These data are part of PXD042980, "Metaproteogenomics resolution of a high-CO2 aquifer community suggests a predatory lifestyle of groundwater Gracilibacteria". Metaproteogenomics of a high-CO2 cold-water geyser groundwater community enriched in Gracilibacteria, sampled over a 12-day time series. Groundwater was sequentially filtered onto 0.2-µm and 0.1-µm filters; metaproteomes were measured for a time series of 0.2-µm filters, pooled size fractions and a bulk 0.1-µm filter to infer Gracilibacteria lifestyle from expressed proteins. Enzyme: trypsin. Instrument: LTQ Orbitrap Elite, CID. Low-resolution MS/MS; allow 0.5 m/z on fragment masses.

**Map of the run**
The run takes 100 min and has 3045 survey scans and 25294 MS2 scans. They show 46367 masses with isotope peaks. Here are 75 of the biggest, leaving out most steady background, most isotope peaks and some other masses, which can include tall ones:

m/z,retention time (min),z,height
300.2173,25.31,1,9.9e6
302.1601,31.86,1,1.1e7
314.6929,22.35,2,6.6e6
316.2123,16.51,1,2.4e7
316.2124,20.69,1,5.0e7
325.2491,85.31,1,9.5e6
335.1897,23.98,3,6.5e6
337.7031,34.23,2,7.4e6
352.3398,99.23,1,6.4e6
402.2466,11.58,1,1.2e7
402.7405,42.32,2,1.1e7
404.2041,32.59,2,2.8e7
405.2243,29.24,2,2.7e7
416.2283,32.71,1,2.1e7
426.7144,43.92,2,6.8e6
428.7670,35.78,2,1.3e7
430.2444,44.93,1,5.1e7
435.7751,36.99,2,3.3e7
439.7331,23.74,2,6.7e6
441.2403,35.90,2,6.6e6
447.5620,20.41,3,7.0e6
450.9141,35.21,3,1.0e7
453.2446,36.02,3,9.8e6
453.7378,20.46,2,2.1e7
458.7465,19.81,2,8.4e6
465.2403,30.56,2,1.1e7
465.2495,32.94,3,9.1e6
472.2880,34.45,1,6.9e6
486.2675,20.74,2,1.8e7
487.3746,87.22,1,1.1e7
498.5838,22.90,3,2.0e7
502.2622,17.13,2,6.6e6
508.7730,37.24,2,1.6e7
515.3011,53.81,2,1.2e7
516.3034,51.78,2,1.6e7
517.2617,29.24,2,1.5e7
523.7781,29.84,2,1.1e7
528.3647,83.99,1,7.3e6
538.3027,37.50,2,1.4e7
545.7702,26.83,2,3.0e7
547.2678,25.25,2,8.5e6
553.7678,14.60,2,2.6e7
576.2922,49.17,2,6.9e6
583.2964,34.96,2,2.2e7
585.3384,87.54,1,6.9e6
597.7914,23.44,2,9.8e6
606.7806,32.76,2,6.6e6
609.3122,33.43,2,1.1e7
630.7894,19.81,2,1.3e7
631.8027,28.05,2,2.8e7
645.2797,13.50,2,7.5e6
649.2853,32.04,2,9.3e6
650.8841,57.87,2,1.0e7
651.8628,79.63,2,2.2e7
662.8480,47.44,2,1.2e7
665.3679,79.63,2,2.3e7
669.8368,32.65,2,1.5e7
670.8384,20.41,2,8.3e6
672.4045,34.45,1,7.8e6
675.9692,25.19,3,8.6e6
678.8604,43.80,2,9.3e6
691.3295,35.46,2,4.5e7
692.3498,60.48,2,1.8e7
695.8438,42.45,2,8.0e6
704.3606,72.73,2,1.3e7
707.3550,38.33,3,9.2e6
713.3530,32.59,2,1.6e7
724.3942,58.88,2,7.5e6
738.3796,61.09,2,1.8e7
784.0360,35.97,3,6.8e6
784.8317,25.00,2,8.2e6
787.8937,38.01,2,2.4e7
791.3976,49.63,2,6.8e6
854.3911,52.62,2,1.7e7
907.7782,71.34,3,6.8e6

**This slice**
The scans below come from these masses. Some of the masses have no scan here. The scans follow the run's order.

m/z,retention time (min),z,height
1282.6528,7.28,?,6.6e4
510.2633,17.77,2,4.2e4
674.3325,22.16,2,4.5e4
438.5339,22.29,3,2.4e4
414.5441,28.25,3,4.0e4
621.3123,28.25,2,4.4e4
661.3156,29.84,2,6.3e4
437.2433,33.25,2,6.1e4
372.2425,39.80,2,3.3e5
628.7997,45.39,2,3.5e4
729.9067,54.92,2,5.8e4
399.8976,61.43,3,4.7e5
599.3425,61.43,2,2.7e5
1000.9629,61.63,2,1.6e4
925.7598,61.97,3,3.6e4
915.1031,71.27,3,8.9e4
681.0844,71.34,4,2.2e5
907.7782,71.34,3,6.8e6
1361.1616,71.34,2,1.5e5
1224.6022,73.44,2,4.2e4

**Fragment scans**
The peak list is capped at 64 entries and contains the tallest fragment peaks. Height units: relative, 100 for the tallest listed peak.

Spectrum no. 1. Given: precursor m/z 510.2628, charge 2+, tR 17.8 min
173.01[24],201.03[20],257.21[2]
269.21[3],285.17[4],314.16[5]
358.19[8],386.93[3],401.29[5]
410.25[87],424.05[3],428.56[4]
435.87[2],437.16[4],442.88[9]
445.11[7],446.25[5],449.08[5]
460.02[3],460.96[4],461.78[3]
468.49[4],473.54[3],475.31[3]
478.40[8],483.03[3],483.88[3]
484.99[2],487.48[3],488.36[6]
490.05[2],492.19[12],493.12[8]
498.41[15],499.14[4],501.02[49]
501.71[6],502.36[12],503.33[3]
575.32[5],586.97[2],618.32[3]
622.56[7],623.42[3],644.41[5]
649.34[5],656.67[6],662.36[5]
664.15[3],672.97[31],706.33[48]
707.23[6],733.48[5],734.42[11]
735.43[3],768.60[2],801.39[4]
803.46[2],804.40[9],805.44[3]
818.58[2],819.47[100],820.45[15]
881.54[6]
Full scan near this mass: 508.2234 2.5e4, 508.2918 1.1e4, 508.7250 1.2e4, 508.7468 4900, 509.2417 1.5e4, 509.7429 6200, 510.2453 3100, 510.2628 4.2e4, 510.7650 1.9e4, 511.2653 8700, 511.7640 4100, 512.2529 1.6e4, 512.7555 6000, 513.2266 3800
What each peak is: 358.19 [y3], 445.11 [y4], 502.36 [y5], 649.34 [y6], 706.33 [y7], 819.47 [y8], 410.25 [y8++], 201.03 [b2], 314.16 [b3], 575.32 [b6], 662.36 [b7], 801.39 [y8-H2O], 644.41 [b7-H2O], 173.01 [a2], 501.02 [prec-H2O++], 503.33 [y5 iso1], 707.23 [y7 iso1], 820.45 [y8 iso1]
Best candidate: TVIGM[Oxidation]GSPNK, 0.99

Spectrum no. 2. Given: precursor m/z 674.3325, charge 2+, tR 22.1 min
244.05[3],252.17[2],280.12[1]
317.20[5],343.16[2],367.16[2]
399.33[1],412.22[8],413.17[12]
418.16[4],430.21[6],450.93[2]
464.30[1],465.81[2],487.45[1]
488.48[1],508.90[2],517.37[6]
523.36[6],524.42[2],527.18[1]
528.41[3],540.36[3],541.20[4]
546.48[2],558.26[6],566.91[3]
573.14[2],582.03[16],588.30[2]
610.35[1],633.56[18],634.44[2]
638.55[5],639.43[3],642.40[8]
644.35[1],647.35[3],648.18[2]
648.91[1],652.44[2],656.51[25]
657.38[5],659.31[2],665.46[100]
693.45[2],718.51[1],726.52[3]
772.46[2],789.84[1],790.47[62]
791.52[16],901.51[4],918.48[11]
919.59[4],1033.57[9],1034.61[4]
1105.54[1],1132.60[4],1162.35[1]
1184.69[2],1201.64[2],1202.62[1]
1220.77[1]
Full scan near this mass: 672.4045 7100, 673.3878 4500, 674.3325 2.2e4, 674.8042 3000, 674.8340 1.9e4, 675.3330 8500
What each peak is: 317.20 [y3], 418.16 [y4], 790.47 [y7], 918.48 [y8], 1033.57 [y9], 517.37 [y9++], 1132.60 [y10], 566.91 [y10++], 430.21 [b4], 558.26 [b5], 528.41 [y5-H2O], 901.51 [y8-NH3], 412.22 [b4-H2O], 413.17 [b4-NH3], 540.36 [b5-H2O], 541.20 [b5-NH3], 665.46 [prec-H2O++], 791.52 [y7 iso1], 919.59 [y8 iso1], 1034.61 [y9 iso1]
Best candidate: QSVDQPM[Oxidation]QTGLK, 0.99

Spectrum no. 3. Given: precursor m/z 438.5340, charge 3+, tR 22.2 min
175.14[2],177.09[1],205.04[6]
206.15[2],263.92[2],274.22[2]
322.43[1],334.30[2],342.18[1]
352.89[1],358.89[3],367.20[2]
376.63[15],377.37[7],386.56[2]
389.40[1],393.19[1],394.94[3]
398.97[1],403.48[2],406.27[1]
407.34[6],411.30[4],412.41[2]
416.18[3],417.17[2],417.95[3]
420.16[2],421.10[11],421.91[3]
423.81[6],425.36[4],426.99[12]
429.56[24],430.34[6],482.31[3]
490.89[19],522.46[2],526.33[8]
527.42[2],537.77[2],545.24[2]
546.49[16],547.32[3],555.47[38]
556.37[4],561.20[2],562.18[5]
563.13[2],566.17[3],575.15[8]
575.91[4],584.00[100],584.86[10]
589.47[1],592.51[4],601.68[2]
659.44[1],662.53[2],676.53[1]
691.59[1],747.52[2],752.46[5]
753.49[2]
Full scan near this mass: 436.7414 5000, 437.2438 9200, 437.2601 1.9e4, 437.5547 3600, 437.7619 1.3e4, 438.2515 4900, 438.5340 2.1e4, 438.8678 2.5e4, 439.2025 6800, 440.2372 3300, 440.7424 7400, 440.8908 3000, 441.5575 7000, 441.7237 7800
What each peak is: 274.22 [y2], 411.30 [y3], 526.33 [y4], 752.46 [y6], 376.63 [y6++], 490.89 [y8++], 555.47 [y9++], 584.00 [y10++], 205.04 [b2], 562.18 [b5], 546.49 [y9-H2O++], 575.15 [y10-H2O++ or y10-NH3++], 412.41 [y3 iso1], 527.42 [y4 iso1], 563.13 [b5 iso1], 753.49 [y6 iso1]
Best candidate: FGENNPEDHVR, 0.99

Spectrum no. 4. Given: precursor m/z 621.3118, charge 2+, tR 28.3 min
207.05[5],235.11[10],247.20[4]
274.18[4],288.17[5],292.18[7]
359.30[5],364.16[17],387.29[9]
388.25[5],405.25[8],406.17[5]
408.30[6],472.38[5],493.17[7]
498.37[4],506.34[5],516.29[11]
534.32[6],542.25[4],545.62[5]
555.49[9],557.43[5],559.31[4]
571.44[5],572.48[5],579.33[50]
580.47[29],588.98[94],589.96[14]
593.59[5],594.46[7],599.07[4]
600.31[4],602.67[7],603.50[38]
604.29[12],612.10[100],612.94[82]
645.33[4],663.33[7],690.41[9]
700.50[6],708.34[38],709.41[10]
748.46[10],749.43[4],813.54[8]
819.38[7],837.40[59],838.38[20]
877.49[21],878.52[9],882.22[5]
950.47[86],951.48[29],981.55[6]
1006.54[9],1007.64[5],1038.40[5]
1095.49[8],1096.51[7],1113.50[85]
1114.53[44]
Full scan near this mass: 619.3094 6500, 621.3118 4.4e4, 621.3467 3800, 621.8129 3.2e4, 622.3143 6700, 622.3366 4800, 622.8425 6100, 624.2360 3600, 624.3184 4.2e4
What each peak is: 408.30 [y4], 579.33 [y6], 708.34 [y7], 837.40 [y8], 950.47 [y9], 1113.50 [y10], 557.43 [y10++], 292.18 [b2], 405.25 [b3], 534.32 [b4], 663.33 [b5], 981.55 [b8], 1038.40 [b9], 690.41 [y7-H2O], 819.38 [y8-H2O], 274.18 [b2-H2O], 387.29 [b3-H2O], 516.29 [b4-H2O], 645.33 [b5-H2O], 506.34 [a4], 612.10 [prec-H2O++], 709.41 [y7 iso1], 838.38 [y8 iso1], 951.48 [y9 iso1], 1114.53 [y10 iso1]
Best candidate: KYIEEGNFGGK, 0.99

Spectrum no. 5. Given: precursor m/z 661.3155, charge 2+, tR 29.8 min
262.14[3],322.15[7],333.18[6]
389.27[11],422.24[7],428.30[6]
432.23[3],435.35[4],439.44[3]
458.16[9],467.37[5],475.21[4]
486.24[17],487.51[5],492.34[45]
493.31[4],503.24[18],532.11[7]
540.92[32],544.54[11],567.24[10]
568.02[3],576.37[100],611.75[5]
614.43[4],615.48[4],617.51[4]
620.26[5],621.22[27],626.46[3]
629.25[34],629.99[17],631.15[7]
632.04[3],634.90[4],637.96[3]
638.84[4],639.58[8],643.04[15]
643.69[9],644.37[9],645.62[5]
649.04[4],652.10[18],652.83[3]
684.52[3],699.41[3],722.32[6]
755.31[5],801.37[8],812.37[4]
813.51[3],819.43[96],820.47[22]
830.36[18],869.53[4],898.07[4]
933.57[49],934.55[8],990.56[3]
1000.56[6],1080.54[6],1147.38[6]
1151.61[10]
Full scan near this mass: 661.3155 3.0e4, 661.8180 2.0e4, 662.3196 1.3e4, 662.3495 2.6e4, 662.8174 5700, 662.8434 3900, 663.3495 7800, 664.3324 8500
What each peak is: 322.15 [y2], 435.35 [y3], 492.34 [y4], 621.22 [y5], 722.32 [y6], 819.43 [y7], 933.57 [y8], 467.37 [y8++], 1080.54 [y9], 540.92 [y9++], 1151.61 [y10], 576.37 [y10++], 389.27 [b4], 503.24 [b5], 830.36 [b8], 1000.56 [b10], 801.37 [y7-H2O], 486.24 [b5-NH3], 812.37 [b8-H2O], 869.53 [b9-H2O], 493.31 [y4 iso1], 820.47 [y7 iso1], 934.55 [y8 iso1]
Best candidate: AVAM[Oxidation]NPTEGLM[Oxidation]R, 0.99

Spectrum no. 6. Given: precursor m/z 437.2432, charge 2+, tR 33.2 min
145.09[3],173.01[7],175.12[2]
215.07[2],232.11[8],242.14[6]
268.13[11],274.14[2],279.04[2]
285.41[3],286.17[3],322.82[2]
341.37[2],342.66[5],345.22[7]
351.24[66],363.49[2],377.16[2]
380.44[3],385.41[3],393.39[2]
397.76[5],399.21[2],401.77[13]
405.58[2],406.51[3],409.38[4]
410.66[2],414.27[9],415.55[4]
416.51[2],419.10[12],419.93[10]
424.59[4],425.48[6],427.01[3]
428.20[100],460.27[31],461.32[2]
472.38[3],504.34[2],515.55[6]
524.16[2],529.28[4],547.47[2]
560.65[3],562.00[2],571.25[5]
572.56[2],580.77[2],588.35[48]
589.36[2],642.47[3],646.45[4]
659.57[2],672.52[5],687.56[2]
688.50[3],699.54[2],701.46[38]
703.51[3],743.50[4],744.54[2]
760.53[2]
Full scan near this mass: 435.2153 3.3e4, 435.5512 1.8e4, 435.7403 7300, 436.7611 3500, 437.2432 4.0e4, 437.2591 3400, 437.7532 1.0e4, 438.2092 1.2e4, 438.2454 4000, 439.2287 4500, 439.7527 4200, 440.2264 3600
What each peak is: 175.12 [y1], 232.11 [y2], 345.22 [y3], 460.27 [y4], 588.35 [y5], 701.46 [y6], 351.24 [y6++], 401.77 [y7++], 173.01 [b2], 286.17 [b3], 414.27 [b4], 529.28 [b5], 642.47 [b6], 571.25 [y5-NH3], 268.13 [b3-H2O], 145.09 [a2], 428.20 [prec-H2O++], 461.32 [y4 iso1], 589.36 [y5 iso1]
Best candidate: ATLQDLGR, 0.99

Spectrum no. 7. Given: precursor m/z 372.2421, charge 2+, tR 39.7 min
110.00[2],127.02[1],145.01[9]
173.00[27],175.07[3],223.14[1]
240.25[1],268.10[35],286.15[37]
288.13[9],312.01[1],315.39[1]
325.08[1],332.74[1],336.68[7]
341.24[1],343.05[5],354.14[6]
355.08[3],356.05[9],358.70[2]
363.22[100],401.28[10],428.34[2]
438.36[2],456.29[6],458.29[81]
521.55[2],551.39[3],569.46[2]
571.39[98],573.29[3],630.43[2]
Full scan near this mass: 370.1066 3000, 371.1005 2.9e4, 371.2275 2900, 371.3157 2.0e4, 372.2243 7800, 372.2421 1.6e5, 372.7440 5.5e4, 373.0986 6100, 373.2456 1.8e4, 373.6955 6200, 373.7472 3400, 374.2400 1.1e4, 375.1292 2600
What each peak is: 175.07 [y1], 288.13 [y2], 401.28 [y3], 458.29 [y4], 571.39 [y5], 336.68 [y6++], 173.00 [b2], 286.15 [b3], 343.05 [b4], 456.29 [b5], 268.10 [b3-H2O], 438.36 [b5-H2O], 551.39 [b6-H2O], 145.01 [a2], 363.22 [prec-H2O++]
Best candidate: ATIGLIR, 0.90

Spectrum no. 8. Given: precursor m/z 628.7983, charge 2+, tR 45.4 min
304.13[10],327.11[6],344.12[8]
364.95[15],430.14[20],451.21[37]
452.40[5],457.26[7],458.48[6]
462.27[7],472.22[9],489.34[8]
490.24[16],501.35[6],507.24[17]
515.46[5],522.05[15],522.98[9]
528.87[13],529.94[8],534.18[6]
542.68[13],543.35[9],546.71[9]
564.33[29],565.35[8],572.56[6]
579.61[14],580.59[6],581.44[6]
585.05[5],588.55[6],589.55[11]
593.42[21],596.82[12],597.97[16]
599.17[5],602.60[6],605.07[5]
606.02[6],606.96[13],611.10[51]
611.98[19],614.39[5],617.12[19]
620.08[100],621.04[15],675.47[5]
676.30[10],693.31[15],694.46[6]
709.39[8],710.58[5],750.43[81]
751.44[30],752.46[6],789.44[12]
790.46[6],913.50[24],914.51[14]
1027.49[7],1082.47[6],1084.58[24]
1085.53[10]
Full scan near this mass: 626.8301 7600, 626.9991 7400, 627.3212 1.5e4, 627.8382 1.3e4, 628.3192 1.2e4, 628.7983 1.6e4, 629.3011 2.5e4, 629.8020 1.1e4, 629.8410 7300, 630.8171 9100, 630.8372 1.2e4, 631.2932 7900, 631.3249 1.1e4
What each peak is: 304.13 [y2], 451.21 [y3], 564.33 [y4], 750.43 [y6], 913.50 [y7], 457.26 [y7++], 1027.49 [y8], 1084.58 [y9], 593.42 [y10++], 344.12 [b4], 507.24 [b5], 1082.47 [b10], 327.11 [b4-NH3], 489.34 [b5-H2O], 490.24 [b5-NH3], 676.30 [b7-NH3], 789.44 [b8-NH3], 693.31 [b7 or y5], 620.08 [prec-H2O++], 452.40 [y3 iso1], 565.35 [y4 iso1], 751.44 [y6 iso1], 790.46 [b8-NH3 iso1], 914.51 [y7 iso1], 1085.53 [y9 iso1]
Best candidate: ATGNYGEIFER, 0.99

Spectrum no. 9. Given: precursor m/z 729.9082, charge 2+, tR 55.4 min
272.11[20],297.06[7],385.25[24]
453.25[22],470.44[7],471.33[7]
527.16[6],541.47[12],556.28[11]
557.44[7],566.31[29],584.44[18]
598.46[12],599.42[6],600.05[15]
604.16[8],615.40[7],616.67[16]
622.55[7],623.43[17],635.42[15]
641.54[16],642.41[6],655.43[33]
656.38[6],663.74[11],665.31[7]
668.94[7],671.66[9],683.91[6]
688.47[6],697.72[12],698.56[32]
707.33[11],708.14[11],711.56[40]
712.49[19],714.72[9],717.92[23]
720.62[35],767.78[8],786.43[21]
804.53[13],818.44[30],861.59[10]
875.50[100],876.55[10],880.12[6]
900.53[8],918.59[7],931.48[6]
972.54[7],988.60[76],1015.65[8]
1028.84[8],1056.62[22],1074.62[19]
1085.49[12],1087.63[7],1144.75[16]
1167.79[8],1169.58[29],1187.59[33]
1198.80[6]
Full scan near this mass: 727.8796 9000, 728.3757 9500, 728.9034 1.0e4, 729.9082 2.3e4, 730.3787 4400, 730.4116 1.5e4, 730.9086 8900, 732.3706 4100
What each peak is: 272.11 [y2], 385.25 [y3], 541.47 [y5], 598.46 [y6], 655.43 [y7], 818.44 [y8], 875.50 [y9], 988.60 [y10], 1087.63 [y11], 1144.75 [y12], 622.55 [y13++], 471.33 [b6], 584.44 [b7], 641.54 [b8], 804.53 [b9], 861.59 [b10], 918.59 [b11], 1074.62 [b13], 1187.59 [b14], 297.06 [b4-H2O], 453.25 [b6-H2O], 566.31 [b7-H2O], 623.43 [b8-H2O], 786.43 [b9-H2O], 900.53 [b11-H2O], 1056.62 [b13-H2O], 1169.58 [b14-H2O], 556.28 [a7], 720.62 [prec-H2O++], 599.42 [y6 iso1], 642.41 [b8 iso1], 656.38 [y7 iso1], 876.55 [y9 iso1]
Best candidate: GGTVGVIGYGGGVIPR, 0.99

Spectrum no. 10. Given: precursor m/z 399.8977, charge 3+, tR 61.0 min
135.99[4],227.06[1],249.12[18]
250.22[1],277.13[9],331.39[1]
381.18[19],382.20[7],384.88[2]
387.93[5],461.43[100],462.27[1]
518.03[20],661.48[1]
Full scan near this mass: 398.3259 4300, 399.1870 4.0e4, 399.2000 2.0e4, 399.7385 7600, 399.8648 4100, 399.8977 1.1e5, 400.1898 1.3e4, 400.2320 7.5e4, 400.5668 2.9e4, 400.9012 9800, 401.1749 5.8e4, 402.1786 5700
What each peak is: 661.48 [y5], 387.93 [y6++], 461.43 [y7++], 518.03 [y8++], 277.13 [b2], 249.12 [a2]
Best candidate: YLFLFRPNK, 0.99

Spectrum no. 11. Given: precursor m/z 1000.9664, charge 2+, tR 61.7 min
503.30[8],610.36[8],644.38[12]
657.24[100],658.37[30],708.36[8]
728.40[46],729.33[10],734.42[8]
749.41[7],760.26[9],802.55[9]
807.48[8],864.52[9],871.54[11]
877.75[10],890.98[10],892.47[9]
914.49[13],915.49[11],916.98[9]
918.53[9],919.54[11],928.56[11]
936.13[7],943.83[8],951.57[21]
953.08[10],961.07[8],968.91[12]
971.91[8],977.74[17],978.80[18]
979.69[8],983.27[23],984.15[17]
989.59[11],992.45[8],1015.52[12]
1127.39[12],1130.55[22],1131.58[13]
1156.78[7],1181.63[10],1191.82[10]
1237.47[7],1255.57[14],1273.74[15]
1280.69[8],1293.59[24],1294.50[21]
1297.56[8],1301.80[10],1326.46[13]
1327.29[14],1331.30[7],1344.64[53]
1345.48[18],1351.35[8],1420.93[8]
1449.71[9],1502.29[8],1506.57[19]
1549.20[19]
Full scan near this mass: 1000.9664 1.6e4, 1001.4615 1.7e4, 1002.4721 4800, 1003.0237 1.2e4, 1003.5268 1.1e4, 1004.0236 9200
What each peak is: 503.30 [y5], 657.24 [y7], 728.40 [y8], 914.49 [y9], 1015.52 [y10], 1130.55 [y11], 1293.59 [y12], 1449.71 [y14], 708.36 [b7], 871.54 [b8], 1344.64 [b12], 1255.57 [b11-H2O], 658.37 [y7 iso1], 729.33 [y8 iso1], 1131.58 [y11 iso1], 1294.50 [y12 iso1], 1345.48 [b12 iso1]
Best candidate: AM[Oxidation]YLGGVYDTWAPGGGDVR, 0.99

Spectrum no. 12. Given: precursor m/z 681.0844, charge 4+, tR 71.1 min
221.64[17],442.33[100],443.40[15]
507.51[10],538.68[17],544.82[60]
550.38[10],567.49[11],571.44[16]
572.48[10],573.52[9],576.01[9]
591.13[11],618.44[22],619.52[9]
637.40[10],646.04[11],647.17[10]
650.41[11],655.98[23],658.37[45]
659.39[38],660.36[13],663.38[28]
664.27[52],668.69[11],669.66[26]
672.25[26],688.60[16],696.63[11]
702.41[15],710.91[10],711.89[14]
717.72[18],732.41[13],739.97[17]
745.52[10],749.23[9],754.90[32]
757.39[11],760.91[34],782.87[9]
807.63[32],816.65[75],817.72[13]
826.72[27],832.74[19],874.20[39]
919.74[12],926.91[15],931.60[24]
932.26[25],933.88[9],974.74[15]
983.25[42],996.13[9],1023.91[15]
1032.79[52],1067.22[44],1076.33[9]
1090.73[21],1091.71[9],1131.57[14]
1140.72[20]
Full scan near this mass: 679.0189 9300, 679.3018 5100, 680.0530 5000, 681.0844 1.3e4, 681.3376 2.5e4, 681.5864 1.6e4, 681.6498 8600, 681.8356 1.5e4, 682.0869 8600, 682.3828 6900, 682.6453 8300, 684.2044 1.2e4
What each peak is: 442.33 [y4], 571.44 [y5], 658.37 [y6], 757.39 [y7], 710.91 [y12++], 816.65 [y14++], 544.82 [y14+++], 874.20 [y15++], 931.60 [y16++], 664.27 [y17+++], 739.97 [y19+++], 618.44 [b5], 732.41 [b6], 1090.73 [b9], 933.88 [b15++], 983.25 [b16++], 1032.79 [b17++], 1076.33 [b18++], 1140.72 [b19++], 1067.22 [b18-H2O++], 443.40 [y4 iso1], 619.52 [b5 iso1], 1091.71 [b9 iso1]
Best candidate: LLDYLNQDDPNTYHYVVSEPLGR, 0.99

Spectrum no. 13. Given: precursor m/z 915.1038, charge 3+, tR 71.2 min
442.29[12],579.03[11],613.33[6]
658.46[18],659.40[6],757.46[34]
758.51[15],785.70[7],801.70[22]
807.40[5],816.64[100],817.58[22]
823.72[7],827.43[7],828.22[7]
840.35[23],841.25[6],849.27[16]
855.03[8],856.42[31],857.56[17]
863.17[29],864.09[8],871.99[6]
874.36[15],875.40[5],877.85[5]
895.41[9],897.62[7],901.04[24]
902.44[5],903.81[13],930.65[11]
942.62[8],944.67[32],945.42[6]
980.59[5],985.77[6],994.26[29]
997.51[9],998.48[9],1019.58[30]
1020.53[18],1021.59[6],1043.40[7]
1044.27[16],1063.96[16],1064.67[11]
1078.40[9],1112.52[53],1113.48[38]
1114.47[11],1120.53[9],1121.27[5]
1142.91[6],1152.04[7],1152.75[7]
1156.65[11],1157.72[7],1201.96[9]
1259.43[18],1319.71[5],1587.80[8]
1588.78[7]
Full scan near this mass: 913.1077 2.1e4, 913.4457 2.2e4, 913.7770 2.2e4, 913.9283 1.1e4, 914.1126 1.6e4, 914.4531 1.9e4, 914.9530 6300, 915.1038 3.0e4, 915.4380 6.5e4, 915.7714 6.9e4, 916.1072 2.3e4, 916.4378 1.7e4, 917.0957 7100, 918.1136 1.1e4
Compared with scan 12, the neutral mass is about 21.98 Da heavier. Shared peaks include that scan's y4, y6, y7, y14++ and y15++. Shifted by that mass, divided by the ion's charge: scan 12's b9 to 1112.52, b15++ to 944.67, b16++ to 994.26, b17++ to 1043.40, y16++ to 942.62.
What each peak is: 442.29 [y4], 658.46 [y6], 757.46 [y7], 856.42 [y8], 1019.58 [y9], 1156.65 [y10], 579.03 [y10++], 1319.71 [y11], 816.64 [y14++], 874.36 [y15++], 942.62 [y16++], 1063.96 [y18++], 1201.96 [y20++], 801.70 [y20+++], 1259.43 [y21++], 997.51 [b8], 1112.52 [b9], 1587.80 [b13], 863.17 [b14++], 944.67 [b15++], 994.26 [b16++], 1043.40 [b17++], 807.40 [y14-H2O++], 659.40 [y6 iso1], 758.51 [y7 iso1], 857.56 [y8 iso1], 1020.53 [y9 iso1], 1113.48 [b9 iso1], 1157.72 [y10 iso1], 1588.78 [b13 iso1]
Best candidate: LLDYLNQDDPNTYHYVVSEPLGR with a sodium ion in place of a proton (+21.982 Da) (unlocalised), 0.90

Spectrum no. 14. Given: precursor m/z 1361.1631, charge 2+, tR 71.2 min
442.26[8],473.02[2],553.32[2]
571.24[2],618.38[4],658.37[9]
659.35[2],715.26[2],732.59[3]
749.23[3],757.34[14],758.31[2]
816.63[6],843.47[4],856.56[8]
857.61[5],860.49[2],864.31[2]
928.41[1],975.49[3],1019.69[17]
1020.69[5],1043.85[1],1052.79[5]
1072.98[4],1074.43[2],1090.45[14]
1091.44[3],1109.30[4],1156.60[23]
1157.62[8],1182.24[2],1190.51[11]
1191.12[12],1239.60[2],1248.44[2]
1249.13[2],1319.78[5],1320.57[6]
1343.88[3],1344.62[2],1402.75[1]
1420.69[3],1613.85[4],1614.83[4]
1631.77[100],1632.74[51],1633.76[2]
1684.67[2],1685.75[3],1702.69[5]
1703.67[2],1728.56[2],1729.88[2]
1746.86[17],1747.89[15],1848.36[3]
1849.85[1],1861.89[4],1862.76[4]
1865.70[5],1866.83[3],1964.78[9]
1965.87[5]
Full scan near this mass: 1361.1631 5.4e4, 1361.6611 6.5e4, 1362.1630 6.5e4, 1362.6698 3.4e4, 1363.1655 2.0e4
The same neutral mass as scan 12, at another charge and at about the same time. Recurring here: scan 12's b5, b6, b9, y4, y5, y6, y7 and y14++.
What each peak is: 442.26 [y4], 571.24 [y5], 658.37 [y6], 757.34 [y7], 856.56 [y8], 1019.69 [y9], 1156.60 [y10], 1319.78 [y11], 1420.69 [y12], 1631.77 [y14], 816.63 [y14++], 1746.86 [y15], 1861.89 [y16], 1109.30 [y19++], 1190.51 [y20++], 618.38 [b5], 732.59 [b6], 860.49 [b7], 975.49 [b8], 1090.45 [b9], 1702.69 [b14], 1865.70 [b15], 1964.78 [b16], 553.32 [y5-H2O], 1613.85 [y14-H2O], 1614.83 [y14-NH3], 715.26 [b6-NH3], 843.47 [b7-NH3], 1684.67 [b14-H2O], 1685.75 [b14-NH3], 659.35 [y6 iso1], 758.31 [y7 iso1], 857.61 [y8 iso1], 1020.69 [y9 iso1], 1091.44 [b9 iso1], 1157.62 [y10 iso1], 1632.74 [y14 iso1], 1703.67 [b14 iso1], 1747.89 [y15 iso1], 1862.76 [y16 iso1], 1866.83 [b15 iso1], 1965.87 [b16 iso1]
Best candidate: LLDYLNQDDPNTYHYVVSEPLGR, 0.99

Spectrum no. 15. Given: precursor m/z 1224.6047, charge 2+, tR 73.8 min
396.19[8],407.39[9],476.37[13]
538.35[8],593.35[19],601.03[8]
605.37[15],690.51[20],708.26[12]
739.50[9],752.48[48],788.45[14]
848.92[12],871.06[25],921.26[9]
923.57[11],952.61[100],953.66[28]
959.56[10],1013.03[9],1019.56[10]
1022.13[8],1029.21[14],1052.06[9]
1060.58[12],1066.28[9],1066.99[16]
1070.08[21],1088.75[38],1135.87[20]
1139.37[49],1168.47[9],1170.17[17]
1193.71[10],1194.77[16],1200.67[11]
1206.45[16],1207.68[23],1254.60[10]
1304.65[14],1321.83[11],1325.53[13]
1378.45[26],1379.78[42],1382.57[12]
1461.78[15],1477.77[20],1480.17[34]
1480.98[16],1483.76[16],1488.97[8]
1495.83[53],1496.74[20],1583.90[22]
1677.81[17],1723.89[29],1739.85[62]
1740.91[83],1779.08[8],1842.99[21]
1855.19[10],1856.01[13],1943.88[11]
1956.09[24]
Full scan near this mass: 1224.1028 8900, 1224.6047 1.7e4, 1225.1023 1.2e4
What each peak is: 605.37 [y5], 752.48 [y6], 952.61 [y8], 1193.71 [y10], 1379.78 [y12], 1740.91 [y15], 871.06 [y15++], 1856.01 [y16], 1060.58 [y18++], 1139.37 [y20++], 593.35 [b6], 708.26 [b7], 1583.90 [b15], 1723.89 [y15-NH3], 690.51 [y12++ or b7-H2O], 953.66 [y8 iso1]
Best candidate: AVTGYTDPYTGEQISLFQAMKK, 0.80; AVTGYTDPYTGQQISLFQAMQK at M+1, 0.15

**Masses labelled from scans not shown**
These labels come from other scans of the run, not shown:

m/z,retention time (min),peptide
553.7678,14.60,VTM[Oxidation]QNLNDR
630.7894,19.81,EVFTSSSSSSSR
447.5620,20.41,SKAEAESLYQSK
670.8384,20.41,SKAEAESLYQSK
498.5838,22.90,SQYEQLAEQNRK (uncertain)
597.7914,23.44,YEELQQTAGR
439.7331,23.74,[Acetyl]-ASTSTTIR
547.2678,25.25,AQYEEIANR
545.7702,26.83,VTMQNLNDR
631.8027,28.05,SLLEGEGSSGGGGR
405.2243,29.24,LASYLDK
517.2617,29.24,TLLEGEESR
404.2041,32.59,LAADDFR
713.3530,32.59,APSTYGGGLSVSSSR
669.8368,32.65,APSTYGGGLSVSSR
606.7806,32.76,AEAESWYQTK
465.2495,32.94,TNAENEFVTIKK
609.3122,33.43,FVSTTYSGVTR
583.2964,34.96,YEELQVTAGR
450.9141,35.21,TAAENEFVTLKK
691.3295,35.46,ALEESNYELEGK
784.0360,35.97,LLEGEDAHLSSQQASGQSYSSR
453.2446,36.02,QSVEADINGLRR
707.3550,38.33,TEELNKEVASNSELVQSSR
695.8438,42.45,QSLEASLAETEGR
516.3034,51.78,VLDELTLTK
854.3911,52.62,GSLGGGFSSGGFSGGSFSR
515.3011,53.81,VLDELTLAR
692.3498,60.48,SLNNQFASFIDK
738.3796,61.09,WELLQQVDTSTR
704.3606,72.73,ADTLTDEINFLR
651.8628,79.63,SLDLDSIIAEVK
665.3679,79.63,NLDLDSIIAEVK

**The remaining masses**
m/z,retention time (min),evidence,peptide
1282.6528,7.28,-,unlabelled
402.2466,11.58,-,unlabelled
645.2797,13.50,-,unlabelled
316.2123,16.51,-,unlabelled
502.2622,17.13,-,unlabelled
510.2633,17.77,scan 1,TVIGM[Oxidation]GSPNK
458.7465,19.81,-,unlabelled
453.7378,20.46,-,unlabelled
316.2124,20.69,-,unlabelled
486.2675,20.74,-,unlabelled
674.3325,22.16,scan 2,QSVDQPM[Oxidation]QTGLK
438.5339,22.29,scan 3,FGENNPEDHVR
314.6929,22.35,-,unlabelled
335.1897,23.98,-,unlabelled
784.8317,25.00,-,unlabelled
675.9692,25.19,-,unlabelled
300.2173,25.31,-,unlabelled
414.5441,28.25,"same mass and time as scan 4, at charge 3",KYIEEGNFGGK
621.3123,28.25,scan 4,KYIEEGNFGGK
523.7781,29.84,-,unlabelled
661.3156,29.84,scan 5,AVAM[Oxidation]NPTEGLM[Oxidation]R
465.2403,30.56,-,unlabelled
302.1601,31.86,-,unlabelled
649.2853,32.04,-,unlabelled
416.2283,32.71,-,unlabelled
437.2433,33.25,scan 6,ATLQDLGR
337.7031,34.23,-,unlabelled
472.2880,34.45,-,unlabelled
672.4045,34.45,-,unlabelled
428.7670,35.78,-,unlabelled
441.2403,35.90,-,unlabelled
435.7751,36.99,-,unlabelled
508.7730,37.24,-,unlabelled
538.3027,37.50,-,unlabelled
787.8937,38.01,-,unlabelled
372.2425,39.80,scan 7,ATIGLIR
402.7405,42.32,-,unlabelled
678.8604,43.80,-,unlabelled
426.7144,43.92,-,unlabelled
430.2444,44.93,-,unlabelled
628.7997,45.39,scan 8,ATGNYGEIFER
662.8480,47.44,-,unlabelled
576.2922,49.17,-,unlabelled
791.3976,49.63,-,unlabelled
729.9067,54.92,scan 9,GGTVGVIGYGGGVIPR
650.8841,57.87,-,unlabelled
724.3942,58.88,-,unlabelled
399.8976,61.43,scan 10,YLFLFRPNK
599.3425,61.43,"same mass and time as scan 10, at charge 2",YLFLFRPNK
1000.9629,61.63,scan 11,AM[Oxidation]YLGGVYDTWAPGGGDVR
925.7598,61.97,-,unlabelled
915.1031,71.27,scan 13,LLDYLNQDDPNTYHYVVSEPLGR with a sodium ion in place of a proton (+21.982 Da) (unlocalised)
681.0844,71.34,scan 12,LLDYLNQDDPNTYHYVVSEPLGR
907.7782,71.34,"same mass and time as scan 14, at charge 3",LLDYLNQDDPNTYHYVVSEPLGR
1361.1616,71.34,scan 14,LLDYLNQDDPNTYHYVVSEPLGR
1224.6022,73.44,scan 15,AVTGYTDPYTGEQISLFQAMKK (uncertain)
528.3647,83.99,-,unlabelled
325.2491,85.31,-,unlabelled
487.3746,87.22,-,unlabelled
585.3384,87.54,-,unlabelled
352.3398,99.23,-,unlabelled